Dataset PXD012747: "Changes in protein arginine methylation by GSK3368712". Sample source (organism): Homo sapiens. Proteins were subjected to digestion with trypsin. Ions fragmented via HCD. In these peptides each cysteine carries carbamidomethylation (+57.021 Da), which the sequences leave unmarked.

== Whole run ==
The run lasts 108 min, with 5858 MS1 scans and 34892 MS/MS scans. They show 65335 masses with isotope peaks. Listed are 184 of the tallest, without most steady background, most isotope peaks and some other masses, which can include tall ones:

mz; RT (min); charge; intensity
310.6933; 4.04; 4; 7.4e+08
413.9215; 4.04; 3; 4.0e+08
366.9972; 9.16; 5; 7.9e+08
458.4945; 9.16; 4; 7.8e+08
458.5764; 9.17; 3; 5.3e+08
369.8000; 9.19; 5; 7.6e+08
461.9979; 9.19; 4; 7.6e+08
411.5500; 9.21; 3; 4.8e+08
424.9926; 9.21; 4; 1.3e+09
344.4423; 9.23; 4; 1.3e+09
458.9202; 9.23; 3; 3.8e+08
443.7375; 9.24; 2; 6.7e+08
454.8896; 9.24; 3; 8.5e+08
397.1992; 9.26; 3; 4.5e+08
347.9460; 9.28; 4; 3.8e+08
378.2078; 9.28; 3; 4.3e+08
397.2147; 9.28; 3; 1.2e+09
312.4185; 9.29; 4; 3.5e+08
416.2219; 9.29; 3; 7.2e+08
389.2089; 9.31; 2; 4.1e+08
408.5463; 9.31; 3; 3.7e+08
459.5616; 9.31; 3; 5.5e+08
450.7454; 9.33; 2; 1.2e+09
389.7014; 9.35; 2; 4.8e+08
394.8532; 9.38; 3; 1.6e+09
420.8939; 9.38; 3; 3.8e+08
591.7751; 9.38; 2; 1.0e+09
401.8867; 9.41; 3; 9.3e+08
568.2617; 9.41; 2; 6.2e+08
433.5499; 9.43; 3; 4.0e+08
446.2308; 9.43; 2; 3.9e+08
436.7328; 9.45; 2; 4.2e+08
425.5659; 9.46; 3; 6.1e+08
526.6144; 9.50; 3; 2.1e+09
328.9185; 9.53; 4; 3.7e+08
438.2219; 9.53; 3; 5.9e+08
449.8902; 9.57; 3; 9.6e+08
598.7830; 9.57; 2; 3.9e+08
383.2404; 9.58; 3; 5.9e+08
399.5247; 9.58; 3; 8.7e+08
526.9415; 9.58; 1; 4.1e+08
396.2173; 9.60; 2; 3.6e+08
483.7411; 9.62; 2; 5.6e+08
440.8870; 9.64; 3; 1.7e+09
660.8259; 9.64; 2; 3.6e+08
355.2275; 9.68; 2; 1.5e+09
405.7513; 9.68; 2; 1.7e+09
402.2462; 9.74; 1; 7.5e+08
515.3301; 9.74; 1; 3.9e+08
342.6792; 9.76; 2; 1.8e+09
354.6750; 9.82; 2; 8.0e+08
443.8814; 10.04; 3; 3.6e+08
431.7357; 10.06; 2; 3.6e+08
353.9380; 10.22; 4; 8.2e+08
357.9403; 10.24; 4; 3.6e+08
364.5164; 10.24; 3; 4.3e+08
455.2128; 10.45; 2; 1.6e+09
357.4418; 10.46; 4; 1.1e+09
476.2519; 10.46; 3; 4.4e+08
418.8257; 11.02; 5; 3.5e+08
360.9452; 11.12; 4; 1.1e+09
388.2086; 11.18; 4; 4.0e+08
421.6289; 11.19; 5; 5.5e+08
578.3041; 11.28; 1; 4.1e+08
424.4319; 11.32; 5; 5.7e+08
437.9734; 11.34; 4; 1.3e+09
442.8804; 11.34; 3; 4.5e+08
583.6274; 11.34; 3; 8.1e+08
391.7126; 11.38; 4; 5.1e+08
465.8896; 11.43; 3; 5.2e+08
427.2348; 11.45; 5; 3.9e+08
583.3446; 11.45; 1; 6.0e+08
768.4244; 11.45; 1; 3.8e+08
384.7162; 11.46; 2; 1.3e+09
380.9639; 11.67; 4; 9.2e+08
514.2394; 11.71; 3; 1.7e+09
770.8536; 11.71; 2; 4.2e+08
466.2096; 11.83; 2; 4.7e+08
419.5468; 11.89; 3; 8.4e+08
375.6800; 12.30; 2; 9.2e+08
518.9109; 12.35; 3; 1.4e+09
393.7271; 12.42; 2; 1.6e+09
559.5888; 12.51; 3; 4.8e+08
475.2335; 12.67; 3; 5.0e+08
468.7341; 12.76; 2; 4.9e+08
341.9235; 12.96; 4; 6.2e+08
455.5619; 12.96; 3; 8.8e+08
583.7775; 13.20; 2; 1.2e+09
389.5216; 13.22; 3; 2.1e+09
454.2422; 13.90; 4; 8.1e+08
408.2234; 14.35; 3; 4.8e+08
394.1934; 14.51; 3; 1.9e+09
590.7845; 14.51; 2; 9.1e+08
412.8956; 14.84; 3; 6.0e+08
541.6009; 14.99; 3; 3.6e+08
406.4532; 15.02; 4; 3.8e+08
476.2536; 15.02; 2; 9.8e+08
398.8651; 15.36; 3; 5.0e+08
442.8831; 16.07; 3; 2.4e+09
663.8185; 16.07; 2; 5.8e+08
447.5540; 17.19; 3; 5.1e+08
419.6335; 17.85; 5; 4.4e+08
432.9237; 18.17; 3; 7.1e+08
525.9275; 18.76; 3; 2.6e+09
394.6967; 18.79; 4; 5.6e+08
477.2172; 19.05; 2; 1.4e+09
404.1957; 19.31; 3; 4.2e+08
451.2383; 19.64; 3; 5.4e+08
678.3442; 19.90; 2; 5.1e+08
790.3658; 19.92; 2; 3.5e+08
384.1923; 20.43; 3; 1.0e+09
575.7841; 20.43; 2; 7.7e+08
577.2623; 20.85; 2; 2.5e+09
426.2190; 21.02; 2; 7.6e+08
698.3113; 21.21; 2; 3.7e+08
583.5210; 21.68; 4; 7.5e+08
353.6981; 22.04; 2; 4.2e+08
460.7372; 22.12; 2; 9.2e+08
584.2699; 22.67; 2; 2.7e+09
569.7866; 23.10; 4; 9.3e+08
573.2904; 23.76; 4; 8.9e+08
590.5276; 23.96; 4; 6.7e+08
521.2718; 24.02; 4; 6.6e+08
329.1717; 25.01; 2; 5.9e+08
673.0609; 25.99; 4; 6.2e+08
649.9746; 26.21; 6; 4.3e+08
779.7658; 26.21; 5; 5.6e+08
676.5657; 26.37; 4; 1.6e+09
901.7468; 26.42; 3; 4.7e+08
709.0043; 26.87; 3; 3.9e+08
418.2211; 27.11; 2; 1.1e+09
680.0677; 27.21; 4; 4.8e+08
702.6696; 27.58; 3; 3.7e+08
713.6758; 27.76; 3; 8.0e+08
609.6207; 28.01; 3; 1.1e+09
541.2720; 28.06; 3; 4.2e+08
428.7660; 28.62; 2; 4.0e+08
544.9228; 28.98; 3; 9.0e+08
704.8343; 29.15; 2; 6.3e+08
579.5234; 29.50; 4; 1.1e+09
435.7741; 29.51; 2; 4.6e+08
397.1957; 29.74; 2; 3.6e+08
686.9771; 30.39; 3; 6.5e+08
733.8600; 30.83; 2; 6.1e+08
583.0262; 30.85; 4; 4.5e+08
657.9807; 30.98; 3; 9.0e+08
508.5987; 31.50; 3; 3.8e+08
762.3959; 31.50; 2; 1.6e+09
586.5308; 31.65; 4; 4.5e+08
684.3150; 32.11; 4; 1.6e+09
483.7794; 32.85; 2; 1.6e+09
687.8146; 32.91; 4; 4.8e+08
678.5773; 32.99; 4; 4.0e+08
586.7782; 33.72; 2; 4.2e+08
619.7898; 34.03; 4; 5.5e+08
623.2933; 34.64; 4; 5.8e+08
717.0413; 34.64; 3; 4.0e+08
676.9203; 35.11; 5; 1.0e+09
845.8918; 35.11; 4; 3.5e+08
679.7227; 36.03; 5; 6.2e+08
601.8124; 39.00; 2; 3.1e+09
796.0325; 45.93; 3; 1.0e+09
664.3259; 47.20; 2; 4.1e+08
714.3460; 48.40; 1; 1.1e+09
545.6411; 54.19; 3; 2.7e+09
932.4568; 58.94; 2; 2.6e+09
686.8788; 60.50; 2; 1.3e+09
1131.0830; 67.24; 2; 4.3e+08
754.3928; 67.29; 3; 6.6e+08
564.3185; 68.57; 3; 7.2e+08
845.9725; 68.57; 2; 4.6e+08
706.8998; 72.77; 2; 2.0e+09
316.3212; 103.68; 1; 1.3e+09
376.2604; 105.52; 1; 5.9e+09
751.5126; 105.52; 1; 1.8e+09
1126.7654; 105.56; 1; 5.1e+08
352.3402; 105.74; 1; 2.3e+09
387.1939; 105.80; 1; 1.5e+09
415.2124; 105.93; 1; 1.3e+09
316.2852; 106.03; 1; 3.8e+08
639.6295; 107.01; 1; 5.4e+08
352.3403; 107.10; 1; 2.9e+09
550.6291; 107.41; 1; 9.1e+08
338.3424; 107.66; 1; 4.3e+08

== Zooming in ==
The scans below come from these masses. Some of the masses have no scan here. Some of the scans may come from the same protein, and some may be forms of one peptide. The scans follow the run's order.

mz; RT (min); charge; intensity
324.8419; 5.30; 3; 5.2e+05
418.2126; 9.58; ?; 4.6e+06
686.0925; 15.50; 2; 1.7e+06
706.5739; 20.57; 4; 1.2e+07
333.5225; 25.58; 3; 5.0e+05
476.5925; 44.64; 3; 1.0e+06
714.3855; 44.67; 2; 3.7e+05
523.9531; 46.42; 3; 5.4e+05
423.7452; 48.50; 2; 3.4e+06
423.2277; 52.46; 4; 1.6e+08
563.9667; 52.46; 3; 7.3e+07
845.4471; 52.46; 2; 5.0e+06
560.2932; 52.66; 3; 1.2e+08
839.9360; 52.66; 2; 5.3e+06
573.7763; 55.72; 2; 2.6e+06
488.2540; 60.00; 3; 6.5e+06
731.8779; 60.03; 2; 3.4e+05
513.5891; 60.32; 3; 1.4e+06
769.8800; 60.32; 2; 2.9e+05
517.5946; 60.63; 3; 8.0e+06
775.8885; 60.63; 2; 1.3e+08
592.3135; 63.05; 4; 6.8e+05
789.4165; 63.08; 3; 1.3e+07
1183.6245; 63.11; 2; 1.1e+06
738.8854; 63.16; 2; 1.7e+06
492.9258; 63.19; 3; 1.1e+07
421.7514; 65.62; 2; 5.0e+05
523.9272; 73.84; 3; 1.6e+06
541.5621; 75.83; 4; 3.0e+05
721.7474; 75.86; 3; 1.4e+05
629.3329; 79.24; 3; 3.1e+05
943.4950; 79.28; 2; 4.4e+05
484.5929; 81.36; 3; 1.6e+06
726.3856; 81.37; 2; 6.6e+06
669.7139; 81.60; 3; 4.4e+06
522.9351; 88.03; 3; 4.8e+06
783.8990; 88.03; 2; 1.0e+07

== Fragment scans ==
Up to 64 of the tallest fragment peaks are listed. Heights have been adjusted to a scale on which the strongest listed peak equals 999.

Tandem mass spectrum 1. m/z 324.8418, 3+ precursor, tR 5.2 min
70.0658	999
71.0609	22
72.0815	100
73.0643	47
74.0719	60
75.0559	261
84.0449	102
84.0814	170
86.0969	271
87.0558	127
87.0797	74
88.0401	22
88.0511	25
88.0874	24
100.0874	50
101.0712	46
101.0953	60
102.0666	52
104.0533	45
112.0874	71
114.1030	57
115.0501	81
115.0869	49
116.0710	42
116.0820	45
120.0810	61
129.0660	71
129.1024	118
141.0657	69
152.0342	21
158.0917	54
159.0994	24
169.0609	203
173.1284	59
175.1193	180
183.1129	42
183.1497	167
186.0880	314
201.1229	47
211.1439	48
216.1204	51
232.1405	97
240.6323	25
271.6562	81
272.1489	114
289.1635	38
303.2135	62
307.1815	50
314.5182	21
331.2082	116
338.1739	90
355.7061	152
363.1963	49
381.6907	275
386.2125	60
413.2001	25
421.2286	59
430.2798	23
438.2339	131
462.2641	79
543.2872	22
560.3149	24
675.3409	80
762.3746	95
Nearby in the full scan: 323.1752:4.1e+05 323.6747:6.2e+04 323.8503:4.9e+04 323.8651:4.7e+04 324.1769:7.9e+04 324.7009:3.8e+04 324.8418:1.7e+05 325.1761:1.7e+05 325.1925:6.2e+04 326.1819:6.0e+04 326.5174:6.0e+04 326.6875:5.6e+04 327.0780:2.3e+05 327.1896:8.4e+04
First choice: PLSDQEKR (prob. 0.99)
Protein: Glycogen phosphorylase, muscle form (PYGM, P00489, Oryctolagus cuniculus), a common contaminant
Ions assigned: imm P = 70.0658, imm E-H2O = 84.0449, imm K-NH3 = 84.0814, imm L/I = 86.0969, imm D = 88.0401, imm Q = 101.0712, imm R-NH3 = 112.0874, y1-NH3 = 158.0917, internal LS-CO = 173.1284, y1 = 175.1193, internal LS-H2O = 183.1129, a2 = 183.1497, internal LS = 201.1229, b2 = 211.1439, y4-H2O++ = 271.6562, y4-NH3++ = 272.1489, y2 = 303.2135, y5++ = 338.1739, y6++ = 381.6907, b4 = 413.2001, y7++ = 438.2339, y4-NH3 = 543.2872, y4 = 560.3149, y5 = 675.3409, y6 = 762.3746

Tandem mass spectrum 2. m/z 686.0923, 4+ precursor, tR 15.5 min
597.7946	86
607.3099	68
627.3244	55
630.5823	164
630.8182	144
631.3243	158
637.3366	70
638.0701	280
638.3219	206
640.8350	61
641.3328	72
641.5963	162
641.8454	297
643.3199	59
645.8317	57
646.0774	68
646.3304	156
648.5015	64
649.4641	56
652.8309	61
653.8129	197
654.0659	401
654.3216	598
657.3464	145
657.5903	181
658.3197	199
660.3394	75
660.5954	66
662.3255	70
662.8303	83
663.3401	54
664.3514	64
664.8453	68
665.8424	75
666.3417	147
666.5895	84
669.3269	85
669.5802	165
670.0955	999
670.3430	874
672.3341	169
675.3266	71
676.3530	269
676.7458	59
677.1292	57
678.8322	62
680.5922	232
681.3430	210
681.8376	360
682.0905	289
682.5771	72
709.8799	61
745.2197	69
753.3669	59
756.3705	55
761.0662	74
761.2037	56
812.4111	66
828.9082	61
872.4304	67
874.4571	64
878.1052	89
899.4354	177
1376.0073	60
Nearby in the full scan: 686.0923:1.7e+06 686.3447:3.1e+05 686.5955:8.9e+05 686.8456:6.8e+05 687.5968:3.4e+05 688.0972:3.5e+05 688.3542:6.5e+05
First choice: unknown

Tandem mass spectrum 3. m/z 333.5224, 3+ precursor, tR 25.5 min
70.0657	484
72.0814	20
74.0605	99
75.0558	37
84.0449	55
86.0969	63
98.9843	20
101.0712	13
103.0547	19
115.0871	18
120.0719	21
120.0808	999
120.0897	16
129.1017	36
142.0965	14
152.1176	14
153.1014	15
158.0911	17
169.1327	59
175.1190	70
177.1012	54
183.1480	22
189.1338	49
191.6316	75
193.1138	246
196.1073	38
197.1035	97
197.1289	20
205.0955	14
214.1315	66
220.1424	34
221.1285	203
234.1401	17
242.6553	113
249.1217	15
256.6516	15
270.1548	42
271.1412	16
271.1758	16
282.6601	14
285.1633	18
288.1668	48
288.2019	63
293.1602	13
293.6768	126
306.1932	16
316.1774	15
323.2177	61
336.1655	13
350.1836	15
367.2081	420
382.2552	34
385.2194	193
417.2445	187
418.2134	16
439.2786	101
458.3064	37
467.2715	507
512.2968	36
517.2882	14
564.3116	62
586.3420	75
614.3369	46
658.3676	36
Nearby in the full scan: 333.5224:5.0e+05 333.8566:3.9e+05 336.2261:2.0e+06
First choice: not identified

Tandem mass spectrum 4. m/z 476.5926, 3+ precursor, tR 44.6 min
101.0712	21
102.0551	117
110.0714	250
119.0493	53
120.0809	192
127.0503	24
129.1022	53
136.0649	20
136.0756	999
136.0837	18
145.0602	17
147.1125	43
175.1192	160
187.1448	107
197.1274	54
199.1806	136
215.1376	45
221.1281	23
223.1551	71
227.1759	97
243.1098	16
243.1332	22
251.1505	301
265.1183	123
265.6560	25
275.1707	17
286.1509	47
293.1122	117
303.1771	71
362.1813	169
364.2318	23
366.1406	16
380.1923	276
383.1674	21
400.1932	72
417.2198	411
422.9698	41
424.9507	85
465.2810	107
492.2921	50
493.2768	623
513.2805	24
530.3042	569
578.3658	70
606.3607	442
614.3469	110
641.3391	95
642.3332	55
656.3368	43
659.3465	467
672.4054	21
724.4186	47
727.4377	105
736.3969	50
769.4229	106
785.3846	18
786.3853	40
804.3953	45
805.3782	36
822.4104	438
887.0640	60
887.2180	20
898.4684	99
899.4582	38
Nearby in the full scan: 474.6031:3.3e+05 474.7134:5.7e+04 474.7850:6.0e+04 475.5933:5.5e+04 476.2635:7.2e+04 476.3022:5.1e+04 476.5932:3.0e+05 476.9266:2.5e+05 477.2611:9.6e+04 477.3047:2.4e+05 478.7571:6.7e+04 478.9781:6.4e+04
First choice: HLQ[+0.9840]IIYEINQR (prob. 0.99)
Protein: Glycogen phosphorylase, muscle form (PYGM, P00489, Oryctolagus cuniculus), a common contaminant
Ions assigned: imm Q = 101.0712, imm E = 102.0551, imm H = 110.0714, imm Y = 136.0756, y1 = 175.1192, internal II-CO = 199.1806, internal LQ[+0.9840]-CO = 215.1376, a2 = 223.1551, internal II = 227.1759, internal NQ = 243.1098, internal LQ[+0.9840] = 243.1332, b2 = 251.1505, internal YE-CO = 265.1183, y4++ = 265.6560, y2-NH3 = 286.1509, internal YE = 293.1122, y2 = 303.1771, b3-H2O = 362.1813, b3 = 380.1923, y3-NH3 = 400.1932, y3 = 417.2198, a4 = 465.2810, b4 = 493.2768, y4-NH3 = 513.2805, y4 = 530.3042, a5 = 578.3658, b5 = 606.3607, y5-H2O = 641.3391, y5 = 659.3465, b6 = 769.4229, y6-H2O = 804.3953, y6-NH3 = 805.3782, y6 = 822.4104, b7 = 898.4684

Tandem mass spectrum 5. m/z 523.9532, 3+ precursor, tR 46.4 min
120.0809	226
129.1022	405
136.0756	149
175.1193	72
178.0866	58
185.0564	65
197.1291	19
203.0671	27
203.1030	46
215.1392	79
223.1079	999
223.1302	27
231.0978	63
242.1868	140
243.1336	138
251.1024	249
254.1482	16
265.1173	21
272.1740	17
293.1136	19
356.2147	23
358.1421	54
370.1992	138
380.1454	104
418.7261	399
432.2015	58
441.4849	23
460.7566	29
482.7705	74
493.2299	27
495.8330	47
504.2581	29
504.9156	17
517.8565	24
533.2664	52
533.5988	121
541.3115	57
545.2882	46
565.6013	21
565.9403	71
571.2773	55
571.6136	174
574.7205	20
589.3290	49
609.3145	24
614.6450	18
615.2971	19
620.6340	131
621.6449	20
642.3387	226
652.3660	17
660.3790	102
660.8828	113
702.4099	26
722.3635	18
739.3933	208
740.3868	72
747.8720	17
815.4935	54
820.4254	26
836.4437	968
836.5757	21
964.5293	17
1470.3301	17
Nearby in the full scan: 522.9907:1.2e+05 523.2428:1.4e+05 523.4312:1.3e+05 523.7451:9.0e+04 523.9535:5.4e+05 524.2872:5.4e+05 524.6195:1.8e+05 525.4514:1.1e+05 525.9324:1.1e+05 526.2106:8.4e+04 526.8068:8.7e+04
First choice: SYELLKPPPICPR (prob. 0.99)
Protein: Zinc finger protein Aiolos (IKZF3, Q9UKT9)
Ions assigned: imm Y = 136.0756, y1 = 175.1193, internal EL-CO = 215.1392, a2 = 223.1079, internal LK = 242.1868, internal EL = 243.1336, b2 = 251.1024, internal YE-CO = 265.1173, y2 = 272.1740, internal YE = 293.1136, y6++ = 370.1992, b3 = 380.1454, y7++ = 418.7261, y3 = 432.2015, y8++ = 482.7705, b4 = 493.2299, y4 = 545.2882, y5 = 642.3387, y11++ = 660.3790, y11++ isotope = 660.8828, y6-NH3 = 722.3635, y6 = 739.3933, y7 = 836.4437

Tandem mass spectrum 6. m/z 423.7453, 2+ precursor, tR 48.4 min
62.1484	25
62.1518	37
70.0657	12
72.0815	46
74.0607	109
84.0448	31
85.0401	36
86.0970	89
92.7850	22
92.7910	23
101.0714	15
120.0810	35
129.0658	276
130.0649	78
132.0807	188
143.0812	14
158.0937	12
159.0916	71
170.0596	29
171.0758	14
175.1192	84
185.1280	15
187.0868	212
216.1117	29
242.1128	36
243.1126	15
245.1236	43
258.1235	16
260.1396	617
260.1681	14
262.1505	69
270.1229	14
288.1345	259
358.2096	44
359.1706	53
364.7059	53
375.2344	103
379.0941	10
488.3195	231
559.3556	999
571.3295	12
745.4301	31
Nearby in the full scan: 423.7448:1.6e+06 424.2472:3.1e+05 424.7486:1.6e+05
First choice: TWALLSR (prob. 0.99)
Protein: Ras-specific guanine nucleotide-releasing factor RalGPS2 (RALGPS2, Q86X27)
Ions assigned: a1 = 74.0607, imm L/I = 86.0970, y1-NH3 = 158.0937, imm W = 159.0916, y1 = 175.1192, internal AL = 185.1280, y2-NH3 = 245.1236, internal WA = 258.1235, a2 = 260.1396, y2 = 262.1505, b2-H2O = 270.1229, b2 = 288.1345, y3-NH3 = 358.2096, b3 = 359.1706, y6-NH3++ = 364.7059, y3 = 375.2344, y4 = 488.3195, y5 = 559.3556, y6 = 745.4301

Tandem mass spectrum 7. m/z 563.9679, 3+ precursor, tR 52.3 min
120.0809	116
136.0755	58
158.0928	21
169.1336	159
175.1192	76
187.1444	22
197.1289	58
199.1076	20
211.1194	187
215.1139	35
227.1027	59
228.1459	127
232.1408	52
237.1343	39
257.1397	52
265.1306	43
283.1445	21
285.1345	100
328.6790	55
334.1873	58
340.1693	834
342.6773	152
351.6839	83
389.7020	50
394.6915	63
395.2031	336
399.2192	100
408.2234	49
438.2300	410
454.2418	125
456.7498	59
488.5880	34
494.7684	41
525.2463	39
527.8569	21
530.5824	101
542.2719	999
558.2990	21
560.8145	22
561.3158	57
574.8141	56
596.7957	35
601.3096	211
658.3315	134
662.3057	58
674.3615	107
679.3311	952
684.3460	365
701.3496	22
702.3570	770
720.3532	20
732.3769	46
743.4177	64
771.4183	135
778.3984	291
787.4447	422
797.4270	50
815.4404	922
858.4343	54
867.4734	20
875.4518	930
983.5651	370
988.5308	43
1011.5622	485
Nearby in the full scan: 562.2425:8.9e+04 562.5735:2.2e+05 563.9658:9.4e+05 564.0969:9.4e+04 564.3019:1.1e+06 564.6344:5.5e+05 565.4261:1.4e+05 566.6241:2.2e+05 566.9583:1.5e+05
First choice: ARPEFTLPVHFYGR (prob. 0.99)
Protein: Glycogen phosphorylase, muscle form (PYGM, P00489, Oryctolagus cuniculus), a common contaminant
Ions assigned: imm F = 120.0809, imm Y = 136.0755, y1-NH3 = 158.0928, internal PV-CO = 169.1336, y1 = 175.1192, internal PV = 197.1289, internal PE-CO = 199.1076, b2-NH3 = 211.1194, y2-NH3 = 215.1139, internal PE = 227.1027, b2 = 228.1459, y2 = 232.1408, internal VH = 237.1343, internal HF-CO = 257.1397, internal HF = 285.1345, internal PVH = 334.1873, y5++ = 340.1693, b6-H2O++ = 342.6773, b6++ = 351.6839, y6++ = 389.7020, y3 = 395.2031, b7-H2O++ = 399.2192, b7++ = 408.2234, y7++ = 438.2300, b4 = 454.2418, b8++ = 456.7498, y8++ = 494.7684, y4-NH3 = 525.2463, y4 = 542.2719, b10++ = 574.8141, b5 = 601.3096, y5-NH3 = 662.3057, a6 = 674.3615, y5 = 679.3311, b6-H2O = 684.3460, b6 = 702.3570, y6 = 778.3984, a7 = 787.4447, b7-H2O = 797.4270, b7 = 815.4404, y7 = 875.4518, a9 = 983.5651, y8 = 988.5308, b9 = 1011.5622

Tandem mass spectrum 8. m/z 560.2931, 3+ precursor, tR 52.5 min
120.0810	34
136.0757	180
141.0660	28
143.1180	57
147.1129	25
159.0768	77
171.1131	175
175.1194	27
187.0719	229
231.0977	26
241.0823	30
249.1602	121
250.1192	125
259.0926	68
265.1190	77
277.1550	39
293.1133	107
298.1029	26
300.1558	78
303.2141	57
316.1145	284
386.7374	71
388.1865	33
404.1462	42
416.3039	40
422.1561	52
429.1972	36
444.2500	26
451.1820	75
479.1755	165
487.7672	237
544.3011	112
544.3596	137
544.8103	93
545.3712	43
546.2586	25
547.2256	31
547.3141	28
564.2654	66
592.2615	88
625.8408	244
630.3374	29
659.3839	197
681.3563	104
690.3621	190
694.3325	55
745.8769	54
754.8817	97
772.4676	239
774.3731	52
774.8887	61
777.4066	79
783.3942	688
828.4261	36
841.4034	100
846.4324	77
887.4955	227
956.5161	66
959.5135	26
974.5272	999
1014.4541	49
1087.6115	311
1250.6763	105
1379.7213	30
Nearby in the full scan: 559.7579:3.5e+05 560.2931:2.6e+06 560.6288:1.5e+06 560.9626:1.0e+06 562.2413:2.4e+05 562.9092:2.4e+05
First choice: IGEEYISDLDQLRK (prob. 0.99)
Protein: Glycogen phosphorylase, muscle form (PYGM, P00489, Oryctolagus cuniculus), a common contaminant
Ions assigned: imm Y = 136.0757, a2 = 143.1180, y1 = 147.1129, internal GE-CO = 159.0768, b2 = 171.1131, internal GE = 187.0719, internal EE-CO = 231.0977, internal EE-H2O = 241.0823, internal YI-CO = 249.1602, internal EE = 259.0926, internal EY-CO = 265.1190, internal YI = 277.1550, internal EY = 293.1133, internal GEE-H2O = 298.1029, b3 = 300.1558, y2 = 303.2141, internal GEE = 316.1145, y6++ = 386.7374, internal EEY-H2O = 404.1462, internal EEY = 422.1561, b4 = 429.1972, y7++ = 444.2500, internal GEEY = 479.1755, y8++ = 487.7672, y4 = 544.3596, a5 = 564.2654, b5 = 592.2615, y10++ = 625.8408, y5 = 659.3839, y11-H2O++ = 681.3563, y11++ = 690.3621, y12-H2O++ = 745.8769, y12++ = 754.8817, y6 = 772.4676, b7-H2O = 774.3731, y13-NH3++ = 774.8887, y13++ = 783.3942, y7 = 887.4955, y8-H2O = 956.5161, y8 = 974.5272, y9 = 1087.6115, y10 = 1250.6763, y11 = 1379.7213

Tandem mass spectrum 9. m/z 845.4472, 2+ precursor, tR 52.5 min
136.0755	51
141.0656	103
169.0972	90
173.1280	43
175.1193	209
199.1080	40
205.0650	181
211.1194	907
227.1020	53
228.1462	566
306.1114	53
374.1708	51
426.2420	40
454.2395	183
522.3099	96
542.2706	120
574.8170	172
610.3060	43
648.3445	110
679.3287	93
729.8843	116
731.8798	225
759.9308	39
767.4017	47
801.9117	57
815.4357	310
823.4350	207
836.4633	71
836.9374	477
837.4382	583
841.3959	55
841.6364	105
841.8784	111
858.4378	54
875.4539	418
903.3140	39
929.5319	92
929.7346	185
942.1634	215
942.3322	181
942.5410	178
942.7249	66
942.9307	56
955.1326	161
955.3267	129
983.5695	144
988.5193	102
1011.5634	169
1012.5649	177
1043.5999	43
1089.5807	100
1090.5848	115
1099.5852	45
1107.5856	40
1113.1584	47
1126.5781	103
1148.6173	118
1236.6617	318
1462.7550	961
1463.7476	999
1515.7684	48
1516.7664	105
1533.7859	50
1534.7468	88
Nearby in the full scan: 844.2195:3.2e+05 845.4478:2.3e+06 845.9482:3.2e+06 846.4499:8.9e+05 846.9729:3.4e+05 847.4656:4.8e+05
The same neutral mass as scan 7, at another charge and at about the same time. Shared peaks include that scan's b7, b9, b10++, y1, y4, y5, y7 and y8.
First choice: ARPEFTLPVHFYGR (prob. 0.99)
Protein: Glycogen phosphorylase, muscle form (PYGM, P00489, Oryctolagus cuniculus), a common contaminant
Ions assigned: imm Y = 136.0755, y1 = 175.1193, internal PE-CO = 199.1080, b2-NH3 = 211.1194, internal PE = 227.1020, b2 = 228.1462, internal PEF = 374.1708, b4 = 454.2395, y4 = 542.2706, b10++ = 574.8170, y10-NH3++ = 610.3060, b11++ = 648.3445, y5 = 679.3287, b12++ = 729.8843, y12++ = 731.8798, b7 = 815.4357, precursor-NH3++ = 836.9374, precursor-NH3++ isotope = 837.4382, y7-NH3 = 858.4378, y7 = 875.4539, a9 = 983.5695, y8 = 988.5193, b9 = 1011.5634, b9 isotope = 1012.5649, y9 = 1089.5807, y9 isotope = 1090.5848, b10 = 1148.6173, y10 = 1236.6617, y12 = 1462.7550, y12 isotope = 1463.7476, b13 = 1515.7684

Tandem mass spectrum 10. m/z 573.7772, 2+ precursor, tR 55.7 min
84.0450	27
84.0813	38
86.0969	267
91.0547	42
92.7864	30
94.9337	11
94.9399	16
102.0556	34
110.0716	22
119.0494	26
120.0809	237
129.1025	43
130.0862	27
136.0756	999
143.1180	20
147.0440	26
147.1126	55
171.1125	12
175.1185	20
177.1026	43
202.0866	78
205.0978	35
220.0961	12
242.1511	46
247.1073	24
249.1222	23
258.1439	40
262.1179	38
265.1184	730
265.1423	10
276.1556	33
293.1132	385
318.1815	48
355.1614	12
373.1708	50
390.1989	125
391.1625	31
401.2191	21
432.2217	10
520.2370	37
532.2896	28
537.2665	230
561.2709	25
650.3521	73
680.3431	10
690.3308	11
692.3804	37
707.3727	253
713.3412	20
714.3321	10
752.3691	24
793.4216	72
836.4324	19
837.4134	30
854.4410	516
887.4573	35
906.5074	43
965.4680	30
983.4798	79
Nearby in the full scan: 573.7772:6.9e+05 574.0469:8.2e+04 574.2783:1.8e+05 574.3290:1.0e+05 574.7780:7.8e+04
First choice: YEFGIFNQ[+0.9840]K (prob. 0.99)
Protein: Glycogen phosphorylase, muscle form (PYGM, P00489, Oryctolagus cuniculus) (or a close relative), a common contaminant
Ions assigned: imm E-H2O = 84.0450, imm K-NH3 = 84.0813, imm L/I = 86.0969, imm E = 102.0556, imm F = 120.0809, y1-H2O = 129.1025, y1-NH3 = 130.0862, imm Y = 136.0756, internal GI-CO = 143.1180, y1 = 147.1126, internal GI = 171.1125, internal FG-CO = 177.1026, internal FG = 205.0978, y2-H2O = 258.1439, internal FN = 262.1179, a2 = 265.1184, y2 = 276.1556, b2 = 293.1132, internal FGI = 318.1815, y3-NH3 = 373.1708, y3 = 390.1989, internal FNQ[+0.9840] = 391.1625, internal GIFN = 432.2217, y4-NH3 = 520.2370, y4 = 537.2665, y5 = 650.3521, y6 = 707.3727, y7-NH3 = 837.4134, y7 = 854.4410, y8-H2O = 965.4680, y8 = 983.4798

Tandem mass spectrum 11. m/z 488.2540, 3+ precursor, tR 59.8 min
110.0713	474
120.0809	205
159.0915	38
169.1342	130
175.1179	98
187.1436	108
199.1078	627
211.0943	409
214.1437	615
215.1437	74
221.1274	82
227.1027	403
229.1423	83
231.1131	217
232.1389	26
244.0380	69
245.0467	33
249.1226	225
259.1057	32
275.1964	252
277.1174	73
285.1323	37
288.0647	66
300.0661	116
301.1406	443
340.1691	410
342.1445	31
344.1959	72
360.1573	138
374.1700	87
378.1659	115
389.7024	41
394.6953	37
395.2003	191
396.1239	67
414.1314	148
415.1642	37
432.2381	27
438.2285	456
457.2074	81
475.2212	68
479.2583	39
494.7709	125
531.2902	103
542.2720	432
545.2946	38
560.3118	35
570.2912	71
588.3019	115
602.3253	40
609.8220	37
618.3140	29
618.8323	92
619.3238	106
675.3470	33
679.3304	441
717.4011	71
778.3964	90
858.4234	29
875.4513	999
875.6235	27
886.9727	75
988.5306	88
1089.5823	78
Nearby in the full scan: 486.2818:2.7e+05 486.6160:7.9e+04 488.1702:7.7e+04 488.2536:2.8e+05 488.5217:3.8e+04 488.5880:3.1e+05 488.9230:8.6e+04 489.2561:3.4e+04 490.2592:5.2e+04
Against scan 9, this peptide measures about 227.14 Da lighter. Recurring here: that scan's y1, y4, y5, y7, y8 and y9. Moved by the same mass: that scan's b4 to 227.1027 (b2 here), b7 to 588.3019 (b5 here).
First choice: PEFTLPVHFYGR (prob. 0.99)
Protein: Glycogen phosphorylase, muscle form (PYGM, P00489, Oryctolagus cuniculus), a common contaminant
Ions assigned: imm H = 110.0713, imm F = 120.0809, y1 = 175.1179, a2 = 199.1078, internal FT-CO = 221.1274, b2 = 227.1027, internal FT-H2O = 231.1131, y2 = 232.1389, internal FT = 249.1226, internal EF-H2O = 259.1057, internal EF = 277.1174, internal HF = 285.1323, y5++ = 340.1691, internal EFT-H2O = 360.1573, b3 = 374.1700, internal EFT = 378.1659, y6++ = 389.7024, y3 = 395.2003, y7++ = 438.2285, b4-H2O = 457.2074, b4 = 475.2212, y8++ = 494.7709, y4 = 542.2720, y9++ = 545.2946, b5-H2O = 570.2912, b5 = 588.3019, y10-H2O++ = 609.8220, y10++ = 618.8323, y5 = 679.3304, y6 = 778.3964, y7-NH3 = 858.4234, y7 = 875.4513, y8 = 988.5306, y9 = 1089.5823

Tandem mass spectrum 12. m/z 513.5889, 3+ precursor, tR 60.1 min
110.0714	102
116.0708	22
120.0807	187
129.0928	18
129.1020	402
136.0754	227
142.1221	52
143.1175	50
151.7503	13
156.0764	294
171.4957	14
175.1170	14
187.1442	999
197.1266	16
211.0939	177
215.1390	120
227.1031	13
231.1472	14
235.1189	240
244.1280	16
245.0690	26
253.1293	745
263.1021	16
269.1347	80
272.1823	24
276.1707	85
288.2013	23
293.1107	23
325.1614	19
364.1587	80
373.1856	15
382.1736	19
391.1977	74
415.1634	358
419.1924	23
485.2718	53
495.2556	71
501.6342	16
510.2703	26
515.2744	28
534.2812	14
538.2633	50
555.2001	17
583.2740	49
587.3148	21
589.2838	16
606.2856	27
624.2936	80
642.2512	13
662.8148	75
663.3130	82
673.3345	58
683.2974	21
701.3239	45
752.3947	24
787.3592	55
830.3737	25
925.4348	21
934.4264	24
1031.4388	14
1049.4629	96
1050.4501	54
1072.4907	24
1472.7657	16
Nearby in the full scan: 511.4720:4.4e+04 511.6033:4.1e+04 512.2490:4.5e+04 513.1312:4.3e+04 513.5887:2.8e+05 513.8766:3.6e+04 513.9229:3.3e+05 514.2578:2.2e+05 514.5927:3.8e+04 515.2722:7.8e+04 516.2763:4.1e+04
First choice: TIFKDFYELEPH (prob. 0.99)
Protein: Glycogen phosphorylase, muscle form (PYGM, P00489, Oryctolagus cuniculus), a common contaminant
Ions assigned: imm H = 110.0714, imm F = 120.0807, imm Y = 136.0754, y1 = 156.0764, a2 = 187.1442, b2-H2O = 197.1266, b2 = 215.1390, internal EP = 227.1031, y2-H2O = 235.1189, internal KD = 244.1280, y2 = 253.1293, internal DF = 263.1021, internal FK = 276.1707, internal YE = 293.1107, y3-H2O = 364.1587, y3 = 382.1736, internal FKD = 391.1977, y4 = 495.2556, internal FKDF = 538.2633, b5-H2O = 587.3148, y9++ = 589.2838, y5-H2O = 606.2856, y5 = 624.2936, y10++ = 662.8148, y10++ isotope = 663.3130, b6 = 752.3947, y6 = 787.3592, y7 = 934.4264, y8-H2O = 1031.4388, y8 = 1049.4629

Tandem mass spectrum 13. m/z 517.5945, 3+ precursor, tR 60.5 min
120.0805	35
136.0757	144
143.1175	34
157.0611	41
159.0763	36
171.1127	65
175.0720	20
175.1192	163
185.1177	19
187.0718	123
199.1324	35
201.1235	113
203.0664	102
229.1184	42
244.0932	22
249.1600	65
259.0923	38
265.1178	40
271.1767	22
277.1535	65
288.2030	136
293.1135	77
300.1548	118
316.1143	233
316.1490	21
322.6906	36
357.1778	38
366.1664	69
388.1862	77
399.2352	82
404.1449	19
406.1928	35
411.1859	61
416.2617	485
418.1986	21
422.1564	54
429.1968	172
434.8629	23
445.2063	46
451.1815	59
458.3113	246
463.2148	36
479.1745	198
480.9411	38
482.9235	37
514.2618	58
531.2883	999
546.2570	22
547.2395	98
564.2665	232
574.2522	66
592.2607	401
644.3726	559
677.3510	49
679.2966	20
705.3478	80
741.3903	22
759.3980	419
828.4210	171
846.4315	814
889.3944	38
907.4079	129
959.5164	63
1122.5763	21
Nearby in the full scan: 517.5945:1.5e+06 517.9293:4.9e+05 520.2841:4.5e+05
Compared with scan 8, the neutral mass is about 128.10 Da lighter. Recurring here: scan 8's b2, b3, b4 and b5. Moved by the same mass, divided by the ion's charge: that scan's y2 to 175.1192 (y1 here), y4 to 416.2617 (y3 here), y5 to 531.2883 (y4 here), y6 to 644.3726 (y5 here), y6++ to 322.6906 (y5++ here).
First choice: IGEEYISDLDQLR (prob. 0.99)
Protein: Glycogen phosphorylase, muscle form (PYGM, P00489, Oryctolagus cuniculus), a common contaminant
Ions assigned: imm Y = 136.0757, a2 = 143.1175, internal GE-CO = 159.0763, b2 = 171.1127, internal SD-CO = 175.0720, y1 = 175.1192, internal GE = 187.0718, internal IS = 201.1235, internal SD = 203.0664, internal DL = 229.1184, internal DQ = 244.0932, internal YI-CO = 249.1600, internal EE = 259.0923, internal EY-CO = 265.1178, y2-NH3 = 271.1767, internal YI = 277.1535, y2 = 288.2030, internal EY = 293.1135, b3 = 300.1548, internal GEE = 316.1143, internal ISD = 316.1490, y5++ = 322.6906, internal LDQ = 357.1778, y3-NH3 = 399.2352, internal EEY-H2O = 404.1449, b4-H2O = 411.1859, y3 = 416.2617, internal EEY = 422.1564, b4 = 429.1968, internal GEEY = 479.1745, y4-NH3 = 514.2618, y4 = 531.2883, a5 = 564.2665, b5-H2O = 574.2522, b5 = 592.2607, y5 = 644.3726, a6 = 677.3510, b6 = 705.3478, y6-H2O = 741.3903, y6 = 759.3980, y7-H2O = 828.4210, y7 = 846.4315, b8-H2O = 889.3944, b8 = 907.4079, y8 = 959.5164, y9 = 1122.5763

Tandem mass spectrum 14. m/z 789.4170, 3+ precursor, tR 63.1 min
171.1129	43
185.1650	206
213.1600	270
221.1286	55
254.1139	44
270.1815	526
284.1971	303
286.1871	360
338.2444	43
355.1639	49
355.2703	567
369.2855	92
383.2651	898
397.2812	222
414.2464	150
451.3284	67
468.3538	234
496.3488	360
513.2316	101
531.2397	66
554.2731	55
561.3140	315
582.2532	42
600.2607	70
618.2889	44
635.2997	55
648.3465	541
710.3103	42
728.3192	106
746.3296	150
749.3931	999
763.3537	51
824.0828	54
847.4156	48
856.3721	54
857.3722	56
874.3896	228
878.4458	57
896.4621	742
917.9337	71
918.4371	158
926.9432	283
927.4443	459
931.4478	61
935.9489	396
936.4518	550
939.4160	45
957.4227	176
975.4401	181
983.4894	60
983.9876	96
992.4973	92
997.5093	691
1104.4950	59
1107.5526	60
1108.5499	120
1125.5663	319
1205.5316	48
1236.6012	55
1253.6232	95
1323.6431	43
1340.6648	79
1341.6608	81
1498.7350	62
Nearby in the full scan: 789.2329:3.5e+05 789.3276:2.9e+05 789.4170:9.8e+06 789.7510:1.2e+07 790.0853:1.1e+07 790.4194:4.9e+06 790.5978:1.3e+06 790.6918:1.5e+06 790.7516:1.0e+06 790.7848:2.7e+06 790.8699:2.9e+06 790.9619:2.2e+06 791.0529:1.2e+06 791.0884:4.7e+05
First choice: VLGIIPSSTGTSQQTFTSFQPR[+14.0157] (prob. 0.99)
Protein: Nucleosome-remodeling factor subunit BPTF (BPTF, Q12830)
Ions assigned: internal LG = 171.1129, a2 = 185.1650, b2 = 213.1600, b3 = 270.1815, internal LGI = 284.1971, y2 = 286.1871, a4 = 355.2703, b4 = 383.2651, internal LGII = 397.2812, y3 = 414.2464, a5 = 468.3538, b5 = 496.3488, internal PSSTGT = 531.2397, y4 = 561.3140, y5 = 648.3465, y6 = 749.3931, y7-H2O = 878.4458, y7 = 896.4621, y17-H2O++ = 926.9432, y17-NH3++ = 927.4443, y17++ = 935.9489, y17++ isotope = 936.4518, y18-H2O++ = 983.4894, y18-NH3++ = 983.9876, y18++ = 992.4973, y8 = 997.5093, y9-H2O = 1107.5526, y9-NH3 = 1108.5499, y9 = 1125.5663, y10-NH3 = 1236.6012, y10 = 1253.6232, y11-NH3 = 1323.6431, y11 = 1340.6648, y11 isotope = 1341.6608, y13 = 1498.7350

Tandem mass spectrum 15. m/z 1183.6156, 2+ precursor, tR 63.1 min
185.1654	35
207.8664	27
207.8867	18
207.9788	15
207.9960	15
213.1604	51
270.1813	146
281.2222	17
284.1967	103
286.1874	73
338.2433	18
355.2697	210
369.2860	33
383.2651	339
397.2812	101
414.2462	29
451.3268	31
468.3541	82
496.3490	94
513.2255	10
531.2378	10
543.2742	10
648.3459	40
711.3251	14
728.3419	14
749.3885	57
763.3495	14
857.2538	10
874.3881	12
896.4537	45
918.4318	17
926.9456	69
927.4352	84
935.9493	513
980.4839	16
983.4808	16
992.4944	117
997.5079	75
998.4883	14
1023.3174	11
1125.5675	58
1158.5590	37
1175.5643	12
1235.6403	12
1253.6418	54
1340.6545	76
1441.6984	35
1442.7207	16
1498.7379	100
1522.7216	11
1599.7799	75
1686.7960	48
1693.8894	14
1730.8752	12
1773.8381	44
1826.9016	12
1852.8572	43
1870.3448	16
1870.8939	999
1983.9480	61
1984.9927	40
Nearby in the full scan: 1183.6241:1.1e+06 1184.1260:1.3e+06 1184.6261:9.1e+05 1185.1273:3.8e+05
The same neutral mass as scan 14, in a different charge state and at about the same time. The peaks in common include scan 14's y7, y8, y9, y10, y11, y13, y17++ and y18++.
First choice: VLGIIPSSTGTSQQTFTSFQPR[+14.0157] (prob. 0.99)
Protein: Nucleosome-remodeling factor subunit BPTF (BPTF, Q12830)
Ions assigned: a2 = 185.1654, b2 = 213.1604, b3 = 270.1813, internal LGI = 284.1967, y2 = 286.1874, a4 = 355.2697, b4 = 383.2651, internal LGII = 397.2812, y3 = 414.2462, a5 = 468.3541, b5 = 496.3490, internal PSSTGT = 531.2378, y5 = 648.3459, y6 = 749.3885, y7 = 896.4537, y17-H2O++ = 926.9456, y17-NH3++ = 927.4352, y17++ = 935.9493, y8-NH3 = 980.4839, y18-H2O++ = 983.4808, y18++ = 992.4944, y8 = 997.5079, y9 = 1125.5675, y10 = 1253.6418, y11 = 1340.6545, y12 = 1441.6984, y13 = 1498.7379, y14 = 1599.7799, y15 = 1686.7960, y16 = 1773.8381, y17-H2O = 1852.8572, y17 = 1870.8939, y18 = 1983.9480

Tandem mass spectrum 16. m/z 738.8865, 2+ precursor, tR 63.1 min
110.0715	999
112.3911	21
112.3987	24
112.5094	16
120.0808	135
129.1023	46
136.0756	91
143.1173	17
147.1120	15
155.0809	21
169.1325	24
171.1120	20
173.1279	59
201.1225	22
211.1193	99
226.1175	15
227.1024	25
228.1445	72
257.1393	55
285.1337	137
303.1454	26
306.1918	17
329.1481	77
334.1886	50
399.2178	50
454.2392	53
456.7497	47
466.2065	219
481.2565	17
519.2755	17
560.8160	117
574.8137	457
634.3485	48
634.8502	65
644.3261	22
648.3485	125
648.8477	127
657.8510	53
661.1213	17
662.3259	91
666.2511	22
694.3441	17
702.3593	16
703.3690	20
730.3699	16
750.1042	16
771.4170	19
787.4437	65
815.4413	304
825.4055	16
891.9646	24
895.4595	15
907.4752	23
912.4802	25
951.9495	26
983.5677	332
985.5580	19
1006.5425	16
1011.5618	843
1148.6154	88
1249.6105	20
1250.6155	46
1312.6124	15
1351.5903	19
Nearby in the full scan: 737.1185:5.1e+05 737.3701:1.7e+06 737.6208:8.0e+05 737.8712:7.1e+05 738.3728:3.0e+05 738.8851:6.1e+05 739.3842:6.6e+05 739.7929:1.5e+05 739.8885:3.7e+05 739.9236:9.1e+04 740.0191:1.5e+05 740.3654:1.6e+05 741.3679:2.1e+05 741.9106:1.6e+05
Compared with scan 9, the neutral mass is about 213.12 Da lighter. Shared peaks include that scan's b2, b4, b7, b9, b10, b10++ and b11++. Shifted by that mass: scan 9's y4 to 329.1481 (y2 here), y5 to 466.2065 (y3 here), y7 to 662.3259 (y5 here), y12 to 1249.6105 (y10 here).
First choice: ARPEFTLPVHFY (prob. 0.99)
Protein: Glycogen phosphorylase, muscle form (PYGM, P00489, Oryctolagus cuniculus), a common contaminant
Ions assigned: imm H = 110.0715, imm F = 120.0808, imm Y = 136.0756, b2-NH3 = 211.1193, internal PE = 227.1024, b2 = 228.1445, internal HF-CO = 257.1393, internal HF = 285.1337, y2 = 329.1481, internal PVH = 334.1886, b7-H2O++ = 399.2178, b4 = 454.2392, b8++ = 456.7497, y3 = 466.2065, internal PVHF = 481.2565, b10++ = 574.8137, b11++ = 648.3485, b11++ isotope = 648.8477, y5 = 662.3259, b6 = 702.3593, y11++ = 703.3690, precursor-NH3++ = 730.3699, a7 = 787.4437, b7 = 815.4413, b8-NH3 = 895.4595, b8 = 912.4802, a9 = 983.5677, b9 = 1011.5618, b10 = 1148.6154, y10 = 1249.6105

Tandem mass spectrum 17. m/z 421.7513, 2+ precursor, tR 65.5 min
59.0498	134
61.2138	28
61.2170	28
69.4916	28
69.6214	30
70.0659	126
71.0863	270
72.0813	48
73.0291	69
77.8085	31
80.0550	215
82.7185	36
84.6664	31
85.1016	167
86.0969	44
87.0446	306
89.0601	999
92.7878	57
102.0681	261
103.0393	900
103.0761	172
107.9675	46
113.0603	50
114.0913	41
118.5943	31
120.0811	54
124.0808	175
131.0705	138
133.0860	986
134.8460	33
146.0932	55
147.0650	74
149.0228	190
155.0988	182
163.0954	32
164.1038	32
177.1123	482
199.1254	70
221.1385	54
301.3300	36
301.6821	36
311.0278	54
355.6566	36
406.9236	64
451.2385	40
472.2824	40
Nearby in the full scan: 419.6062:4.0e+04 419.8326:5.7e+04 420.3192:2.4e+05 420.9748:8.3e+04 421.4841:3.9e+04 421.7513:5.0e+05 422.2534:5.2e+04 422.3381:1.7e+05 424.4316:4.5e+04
First choice: unknown

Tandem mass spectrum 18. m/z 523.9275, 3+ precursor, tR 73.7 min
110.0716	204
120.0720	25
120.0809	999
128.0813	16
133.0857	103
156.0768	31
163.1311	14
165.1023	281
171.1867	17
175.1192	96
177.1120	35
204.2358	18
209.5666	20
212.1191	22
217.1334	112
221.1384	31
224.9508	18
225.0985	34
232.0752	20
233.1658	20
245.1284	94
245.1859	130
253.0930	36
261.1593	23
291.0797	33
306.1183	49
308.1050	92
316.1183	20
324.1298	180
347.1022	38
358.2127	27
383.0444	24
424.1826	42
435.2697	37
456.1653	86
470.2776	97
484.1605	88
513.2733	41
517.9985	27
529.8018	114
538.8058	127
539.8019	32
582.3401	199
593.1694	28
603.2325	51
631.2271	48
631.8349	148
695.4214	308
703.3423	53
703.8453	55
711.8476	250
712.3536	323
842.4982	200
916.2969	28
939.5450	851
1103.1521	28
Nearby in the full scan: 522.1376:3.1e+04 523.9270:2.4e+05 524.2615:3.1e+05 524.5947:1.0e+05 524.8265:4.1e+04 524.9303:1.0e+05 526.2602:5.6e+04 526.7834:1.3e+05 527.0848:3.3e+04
First choice: FCADHPFLFFIR (prob. 0.99)
Protein: Serpin B9 (SERPINB9, P50453) (or a close relative)
Ions assigned: imm H = 110.0716, imm F = 120.0809, y1 = 175.1192, internal PF-CO = 217.1334, internal DH-CO = 225.0985, internal CA = 232.0752, internal FL-CO = 233.1658, internal PF = 245.1284, internal DH = 253.0930, internal FL = 261.1593, b2 = 308.1050, b5++ = 316.1183, internal ADH = 324.1298, internal CAD = 347.1022, internal PFL = 358.2127, y3 = 435.2697, y7++ = 470.2776, internal CADH = 484.1605, y8++ = 538.8058, y4 = 582.3401, a5 = 603.2325, b5 = 631.2271, y10++ = 631.8349, y5 = 695.4214, y11-NH3++ = 703.3423, y11-NH3++ isotope = 703.8453, y11++ = 711.8476, y11++ isotope = 712.3536, y6 = 842.4982, y7 = 939.5450

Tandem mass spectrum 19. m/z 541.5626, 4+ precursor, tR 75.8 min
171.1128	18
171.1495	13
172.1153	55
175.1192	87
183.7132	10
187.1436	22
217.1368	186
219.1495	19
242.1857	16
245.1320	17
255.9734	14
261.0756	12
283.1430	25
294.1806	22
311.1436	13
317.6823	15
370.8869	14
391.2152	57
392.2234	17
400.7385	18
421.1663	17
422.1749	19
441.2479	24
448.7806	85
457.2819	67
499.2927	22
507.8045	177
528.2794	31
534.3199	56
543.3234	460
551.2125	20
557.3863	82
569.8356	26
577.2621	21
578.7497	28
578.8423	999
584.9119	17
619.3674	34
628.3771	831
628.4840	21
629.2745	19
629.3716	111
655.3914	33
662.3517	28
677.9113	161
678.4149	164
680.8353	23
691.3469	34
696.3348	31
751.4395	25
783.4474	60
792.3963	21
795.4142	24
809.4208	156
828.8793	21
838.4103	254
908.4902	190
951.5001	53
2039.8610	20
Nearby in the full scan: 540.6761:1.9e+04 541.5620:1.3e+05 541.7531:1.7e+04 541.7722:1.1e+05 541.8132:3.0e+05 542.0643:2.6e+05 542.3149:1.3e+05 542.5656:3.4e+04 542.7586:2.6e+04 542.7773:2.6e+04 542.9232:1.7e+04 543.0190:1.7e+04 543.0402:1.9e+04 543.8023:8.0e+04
First choice: LKQEYFVVAATLQDIIRR (prob. 0.99)
Protein: Glycogen phosphorylase, muscle form (PYGM, P00489, Oryctolagus cuniculus) (or a close relative), a common contaminant
Ions assigned: internal VA = 171.1128, y1 = 175.1192, b2 = 242.1857, y6-NH3++ = 392.2234, y6++ = 400.7385, y7++ = 457.2819, b4 = 499.2927, y8++ = 507.8045, y9-H2O++ = 534.3199, y9++ = 543.3234, y4 = 557.3863, y10-H2O++ = 569.8356, y10++ = 578.8423, y11-H2O++ = 619.3674, y11++ = 628.3771, y5-NH3 = 655.3914, b5 = 662.3517, y12++ = 677.9113, y12++ isotope = 678.4149, y13++ = 751.4395, y6-NH3 = 783.4474, b6-NH3 = 792.3963, b14-NH3++ = 795.4142, b6 = 809.4208, b7 = 908.4902

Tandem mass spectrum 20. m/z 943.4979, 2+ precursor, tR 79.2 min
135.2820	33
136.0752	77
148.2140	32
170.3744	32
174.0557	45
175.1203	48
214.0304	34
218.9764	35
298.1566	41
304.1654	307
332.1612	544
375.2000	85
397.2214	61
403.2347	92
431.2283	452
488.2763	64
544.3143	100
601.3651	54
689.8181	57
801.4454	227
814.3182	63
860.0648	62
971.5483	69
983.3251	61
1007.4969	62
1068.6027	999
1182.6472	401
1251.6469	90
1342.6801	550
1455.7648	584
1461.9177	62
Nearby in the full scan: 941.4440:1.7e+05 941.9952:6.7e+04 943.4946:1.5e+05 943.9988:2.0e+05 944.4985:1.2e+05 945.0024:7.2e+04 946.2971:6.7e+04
First choice: W[+31.9898]LVLCNPGLAEIIAER (prob. 0.90)
Protein: Glycogen phosphorylase, muscle form (PYGM, P00489, Oryctolagus cuniculus), a common contaminant
Ions assigned: y1 = 175.1203, y2 = 304.1654, b2 = 332.1612, y3 = 375.2000, a3 = 403.2347, b3 = 431.2283, y4 = 488.2763, b4 = 544.3143, y5 = 601.3651, y7 = 801.4454, y9 = 971.5483, y10 = 1068.6027, y11 = 1182.6472, y12 = 1342.6801, y13 = 1455.7648

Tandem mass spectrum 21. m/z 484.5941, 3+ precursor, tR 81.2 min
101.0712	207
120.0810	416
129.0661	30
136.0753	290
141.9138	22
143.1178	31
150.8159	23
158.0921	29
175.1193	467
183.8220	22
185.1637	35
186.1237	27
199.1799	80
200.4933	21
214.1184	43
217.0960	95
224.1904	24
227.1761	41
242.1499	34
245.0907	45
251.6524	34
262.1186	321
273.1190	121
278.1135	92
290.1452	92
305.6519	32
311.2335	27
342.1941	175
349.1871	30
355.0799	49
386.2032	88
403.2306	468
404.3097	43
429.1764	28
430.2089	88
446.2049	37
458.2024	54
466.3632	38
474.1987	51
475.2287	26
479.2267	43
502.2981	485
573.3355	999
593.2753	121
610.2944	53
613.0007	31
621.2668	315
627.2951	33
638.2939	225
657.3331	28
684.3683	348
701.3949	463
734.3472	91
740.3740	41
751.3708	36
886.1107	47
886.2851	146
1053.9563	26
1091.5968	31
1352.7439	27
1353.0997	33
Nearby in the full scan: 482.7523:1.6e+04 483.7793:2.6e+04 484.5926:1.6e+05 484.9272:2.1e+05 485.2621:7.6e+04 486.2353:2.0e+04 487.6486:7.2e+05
First choice: FNVGGYIQAVLDR (prob. 0.99)
Protein: Glycogen phosphorylase, muscle form (PYGM, P00489, Oryctolagus cuniculus), a common contaminant
Ions assigned: imm Q = 101.0712, imm F = 120.0810, imm Y = 136.0753, y1-NH3 = 158.0921, y1 = 175.1193, internal NV-CO = 186.1237, internal NV = 214.1184, internal IQ = 242.1499, b2-NH3 = 245.0907, y4++ = 251.6524, b2 = 262.1186, y2-NH3 = 273.1190, internal GGY = 278.1135, y2 = 290.1452, y6-H2O++ = 342.1941, y3-NH3 = 386.2032, y3 = 403.2306, b5-NH3 = 458.2024, b5 = 475.2287, y4 = 502.2981, y5 = 573.3355, a6 = 610.2944, b6-NH3 = 621.2668, b6 = 638.2939, y6-NH3 = 684.3683, y6 = 701.3949, b7-NH3 = 734.3472, b7 = 751.3708

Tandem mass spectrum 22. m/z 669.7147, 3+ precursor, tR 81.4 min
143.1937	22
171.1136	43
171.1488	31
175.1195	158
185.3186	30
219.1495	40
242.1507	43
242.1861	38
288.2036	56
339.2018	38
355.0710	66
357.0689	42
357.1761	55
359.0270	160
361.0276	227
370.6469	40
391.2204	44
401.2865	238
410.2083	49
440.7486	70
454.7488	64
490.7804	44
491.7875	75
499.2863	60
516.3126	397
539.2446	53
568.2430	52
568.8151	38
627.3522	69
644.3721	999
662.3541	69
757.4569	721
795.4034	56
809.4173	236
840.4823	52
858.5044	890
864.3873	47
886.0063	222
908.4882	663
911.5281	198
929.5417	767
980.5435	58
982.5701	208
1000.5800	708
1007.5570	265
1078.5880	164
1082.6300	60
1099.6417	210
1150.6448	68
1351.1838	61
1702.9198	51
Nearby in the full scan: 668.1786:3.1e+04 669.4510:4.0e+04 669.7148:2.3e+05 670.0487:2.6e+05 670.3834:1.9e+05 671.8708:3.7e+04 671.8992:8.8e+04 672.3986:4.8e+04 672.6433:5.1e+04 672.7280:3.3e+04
Against scan 19, the neutral mass is about 156.10 Da lighter. Shared peaks include that scan's b2, b4, b5, b6, b7 and y1. Moved by the same mass: scan 19's y4 to 401.2865 (y3 here).
First choice: LKQEYFVVAATLQDIIR (prob. 0.99)
Protein: Glycogen phosphorylase, muscle form (PYGM, P00489, Oryctolagus cuniculus) (or a close relative), a common contaminant
Ions assigned: internal VA = 171.1136, y1 = 175.1195, internal LQ = 242.1507, b2 = 242.1861, y2 = 288.2036, internal LQD = 357.1761, y3 = 401.2865, internal YFV = 410.2083, b7++ = 454.7488, y9-H2O++ = 491.7875, b4 = 499.2863, y4 = 516.3126, internal QEYF = 568.2430, y5-NH3 = 627.3522, y5 = 644.3721, b5 = 662.3541, y6 = 757.4569, b6 = 809.4173, y7 = 858.5044, b7 = 908.4882, y8-H2O = 911.5281, y8 = 929.5417, y9-H2O = 982.5701, y9 = 1000.5800, b8 = 1007.5570, b9 = 1078.5880, y10-NH3 = 1082.6300, y10 = 1099.6417, b15-NH3 = 1702.9198

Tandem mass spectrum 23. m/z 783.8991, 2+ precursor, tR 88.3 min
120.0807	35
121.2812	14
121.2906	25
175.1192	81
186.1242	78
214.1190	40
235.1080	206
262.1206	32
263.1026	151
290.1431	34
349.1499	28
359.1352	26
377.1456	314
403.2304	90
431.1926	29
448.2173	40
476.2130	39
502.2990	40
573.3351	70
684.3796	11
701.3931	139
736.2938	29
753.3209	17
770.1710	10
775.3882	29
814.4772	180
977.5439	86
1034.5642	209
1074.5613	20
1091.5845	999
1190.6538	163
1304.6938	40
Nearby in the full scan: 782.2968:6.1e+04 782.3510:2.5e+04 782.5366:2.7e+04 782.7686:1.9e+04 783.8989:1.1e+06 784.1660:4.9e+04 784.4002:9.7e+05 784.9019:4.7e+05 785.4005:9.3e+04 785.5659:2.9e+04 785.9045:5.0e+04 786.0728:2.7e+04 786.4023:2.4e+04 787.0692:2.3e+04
Relative to scan 21, this peptide measures about 115.02 Da heavier. The peaks in common include scan 21's y1, y2, y3, y4, y5 and y6. Shifted by that mass: scan 21's b2 to 377.1456 (b3 here), b6 to 753.3209 (b7 here).
First choice: DFNVGGYIQAVLDR (prob. 0.99)
Protein: Glycogen phosphorylase, muscle form (PYGM, P00489, Oryctolagus cuniculus), a common contaminant
Ions assigned: imm F = 120.0807, y1 = 175.1192, internal NV-CO = 186.1242, internal NV = 214.1190, a2 = 235.1080, internal FN = 262.1206, b2 = 263.1026, y2 = 290.1431, a3 = 349.1499, b3-H2O = 359.1352, b3 = 377.1456, y3 = 403.2304, a4 = 448.2173, b4 = 476.2130, y4 = 502.2990, y5 = 573.3351, y6 = 701.3931, b7-NH3 = 736.2938, b7 = 753.3209, precursor-NH3++ = 775.3882, y7 = 814.4772, y8 = 977.5439, y9 = 1034.5642, y10-NH3 = 1074.5613, y10 = 1091.5845, y11 = 1190.6538, y12 = 1304.6938

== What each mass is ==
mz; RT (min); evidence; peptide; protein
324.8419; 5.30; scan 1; PLSDQEKR; PYGM of Oryctolagus cuniculus, a contaminant
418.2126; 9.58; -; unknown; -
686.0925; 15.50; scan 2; unknown; -
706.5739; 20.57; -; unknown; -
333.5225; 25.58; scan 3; unknown; -
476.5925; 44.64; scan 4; HLQ[+0.9840]IIYEINQR; PYGM of Oryctolagus cuniculus, a contaminant
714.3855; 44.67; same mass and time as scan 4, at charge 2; HLQ[+0.9840]IIYEINQR; PYGM of Oryctolagus cuniculus, a contaminant
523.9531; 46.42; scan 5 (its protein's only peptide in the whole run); SYELLKPPPICPR; IKZF3 (rests on one peptide)
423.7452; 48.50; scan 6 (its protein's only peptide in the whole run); TWALLSR; RALGPS2 (rests on one peptide)
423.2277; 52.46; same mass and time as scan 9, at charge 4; ARPEFTLPVHFYGR; PYGM of Oryctolagus cuniculus, a contaminant
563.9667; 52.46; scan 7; ARPEFTLPVHFYGR; PYGM of Oryctolagus cuniculus, a contaminant
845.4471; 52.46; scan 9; ARPEFTLPVHFYGR; PYGM of Oryctolagus cuniculus, a contaminant
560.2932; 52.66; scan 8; IGEEYISDLDQLRK; PYGM of Oryctolagus cuniculus, a contaminant
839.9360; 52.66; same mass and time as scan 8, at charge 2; IGEEYISDLDQLRK; PYGM of Oryctolagus cuniculus, a contaminant
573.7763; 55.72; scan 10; YEFGIFNQ[+0.9840]K; PYGM of Oryctolagus cuniculus (or a close relative), a contaminant
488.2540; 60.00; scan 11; PEFTLPVHFYGR; PYGM of Oryctolagus cuniculus, a contaminant
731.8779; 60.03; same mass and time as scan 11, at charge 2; PEFTLPVHFYGR; PYGM of Oryctolagus cuniculus, a contaminant
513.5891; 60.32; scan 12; TIFKDFYELEPH; PYGM of Oryctolagus cuniculus, a contaminant
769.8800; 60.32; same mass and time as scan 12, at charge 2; TIFKDFYELEPH; PYGM of Oryctolagus cuniculus, a contaminant
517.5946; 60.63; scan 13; IGEEYISDLDQLR; PYGM of Oryctolagus cuniculus, a contaminant
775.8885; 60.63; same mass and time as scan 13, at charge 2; IGEEYISDLDQLR; PYGM of Oryctolagus cuniculus, a contaminant
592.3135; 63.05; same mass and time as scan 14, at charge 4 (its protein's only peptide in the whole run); VLGIIPSSTGTSQQTFTSFQPR[+14.0157]; BPTF (rests on one peptide)
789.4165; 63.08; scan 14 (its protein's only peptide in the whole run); VLGIIPSSTGTSQQTFTSFQPR[+14.0157]; BPTF (rests on one peptide)
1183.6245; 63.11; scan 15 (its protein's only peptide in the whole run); VLGIIPSSTGTSQQTFTSFQPR[+14.0157]; BPTF (rests on one peptide)
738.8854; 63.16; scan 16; ARPEFTLPVHFY; PYGM of Oryctolagus cuniculus, a contaminant
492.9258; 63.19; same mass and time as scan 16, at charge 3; ARPEFTLPVHFY; PYGM of Oryctolagus cuniculus, a contaminant
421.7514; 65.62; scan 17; unknown; -
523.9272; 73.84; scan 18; FCADHPFLFFIR; SERPINB9 (or a close relative)
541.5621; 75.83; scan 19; LKQEYFVVAATLQDIIRR; PYGM of Oryctolagus cuniculus (or a close relative), a contaminant
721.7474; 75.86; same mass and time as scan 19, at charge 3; LKQEYFVVAATLQDIIRR; PYGM of Oryctolagus cuniculus (or a close relative), a contaminant
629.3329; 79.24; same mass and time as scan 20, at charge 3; W[+31.9898]LVLCNPGLAEIIAER; PYGM of Oryctolagus cuniculus, a contaminant
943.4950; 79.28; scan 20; W[+31.9898]LVLCNPGLAEIIAER; PYGM of Oryctolagus cuniculus, a contaminant
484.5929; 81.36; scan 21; FNVGGYIQAVLDR; PYGM of Oryctolagus cuniculus, a contaminant
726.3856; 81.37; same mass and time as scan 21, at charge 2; FNVGGYIQAVLDR; PYGM of Oryctolagus cuniculus, a contaminant
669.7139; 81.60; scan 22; LKQEYFVVAATLQDIIR; PYGM of Oryctolagus cuniculus (or a close relative), a contaminant
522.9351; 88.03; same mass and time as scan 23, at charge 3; DFNVGGYIQAVLDR; PYGM of Oryctolagus cuniculus, a contaminant
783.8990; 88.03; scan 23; DFNVGGYIQAVLDR; PYGM of Oryctolagus cuniculus, a contaminant

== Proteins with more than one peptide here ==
- Scans 1, 4, 7, 8, 9, 10, 11, 12, 13, 16, 19, 20, 21, 22 and 23: 14 peptides of Glycogen phosphorylase, muscle form (PYGM, P00489, Oryctolagus cuniculus), a common contaminant. These scans cover residues 4-11, 162-170, 193-206, 257-270, 294-311, 400-410, 467-478 and 492-521 of its 843 residues. 3 of the peptides could also come from a close relative.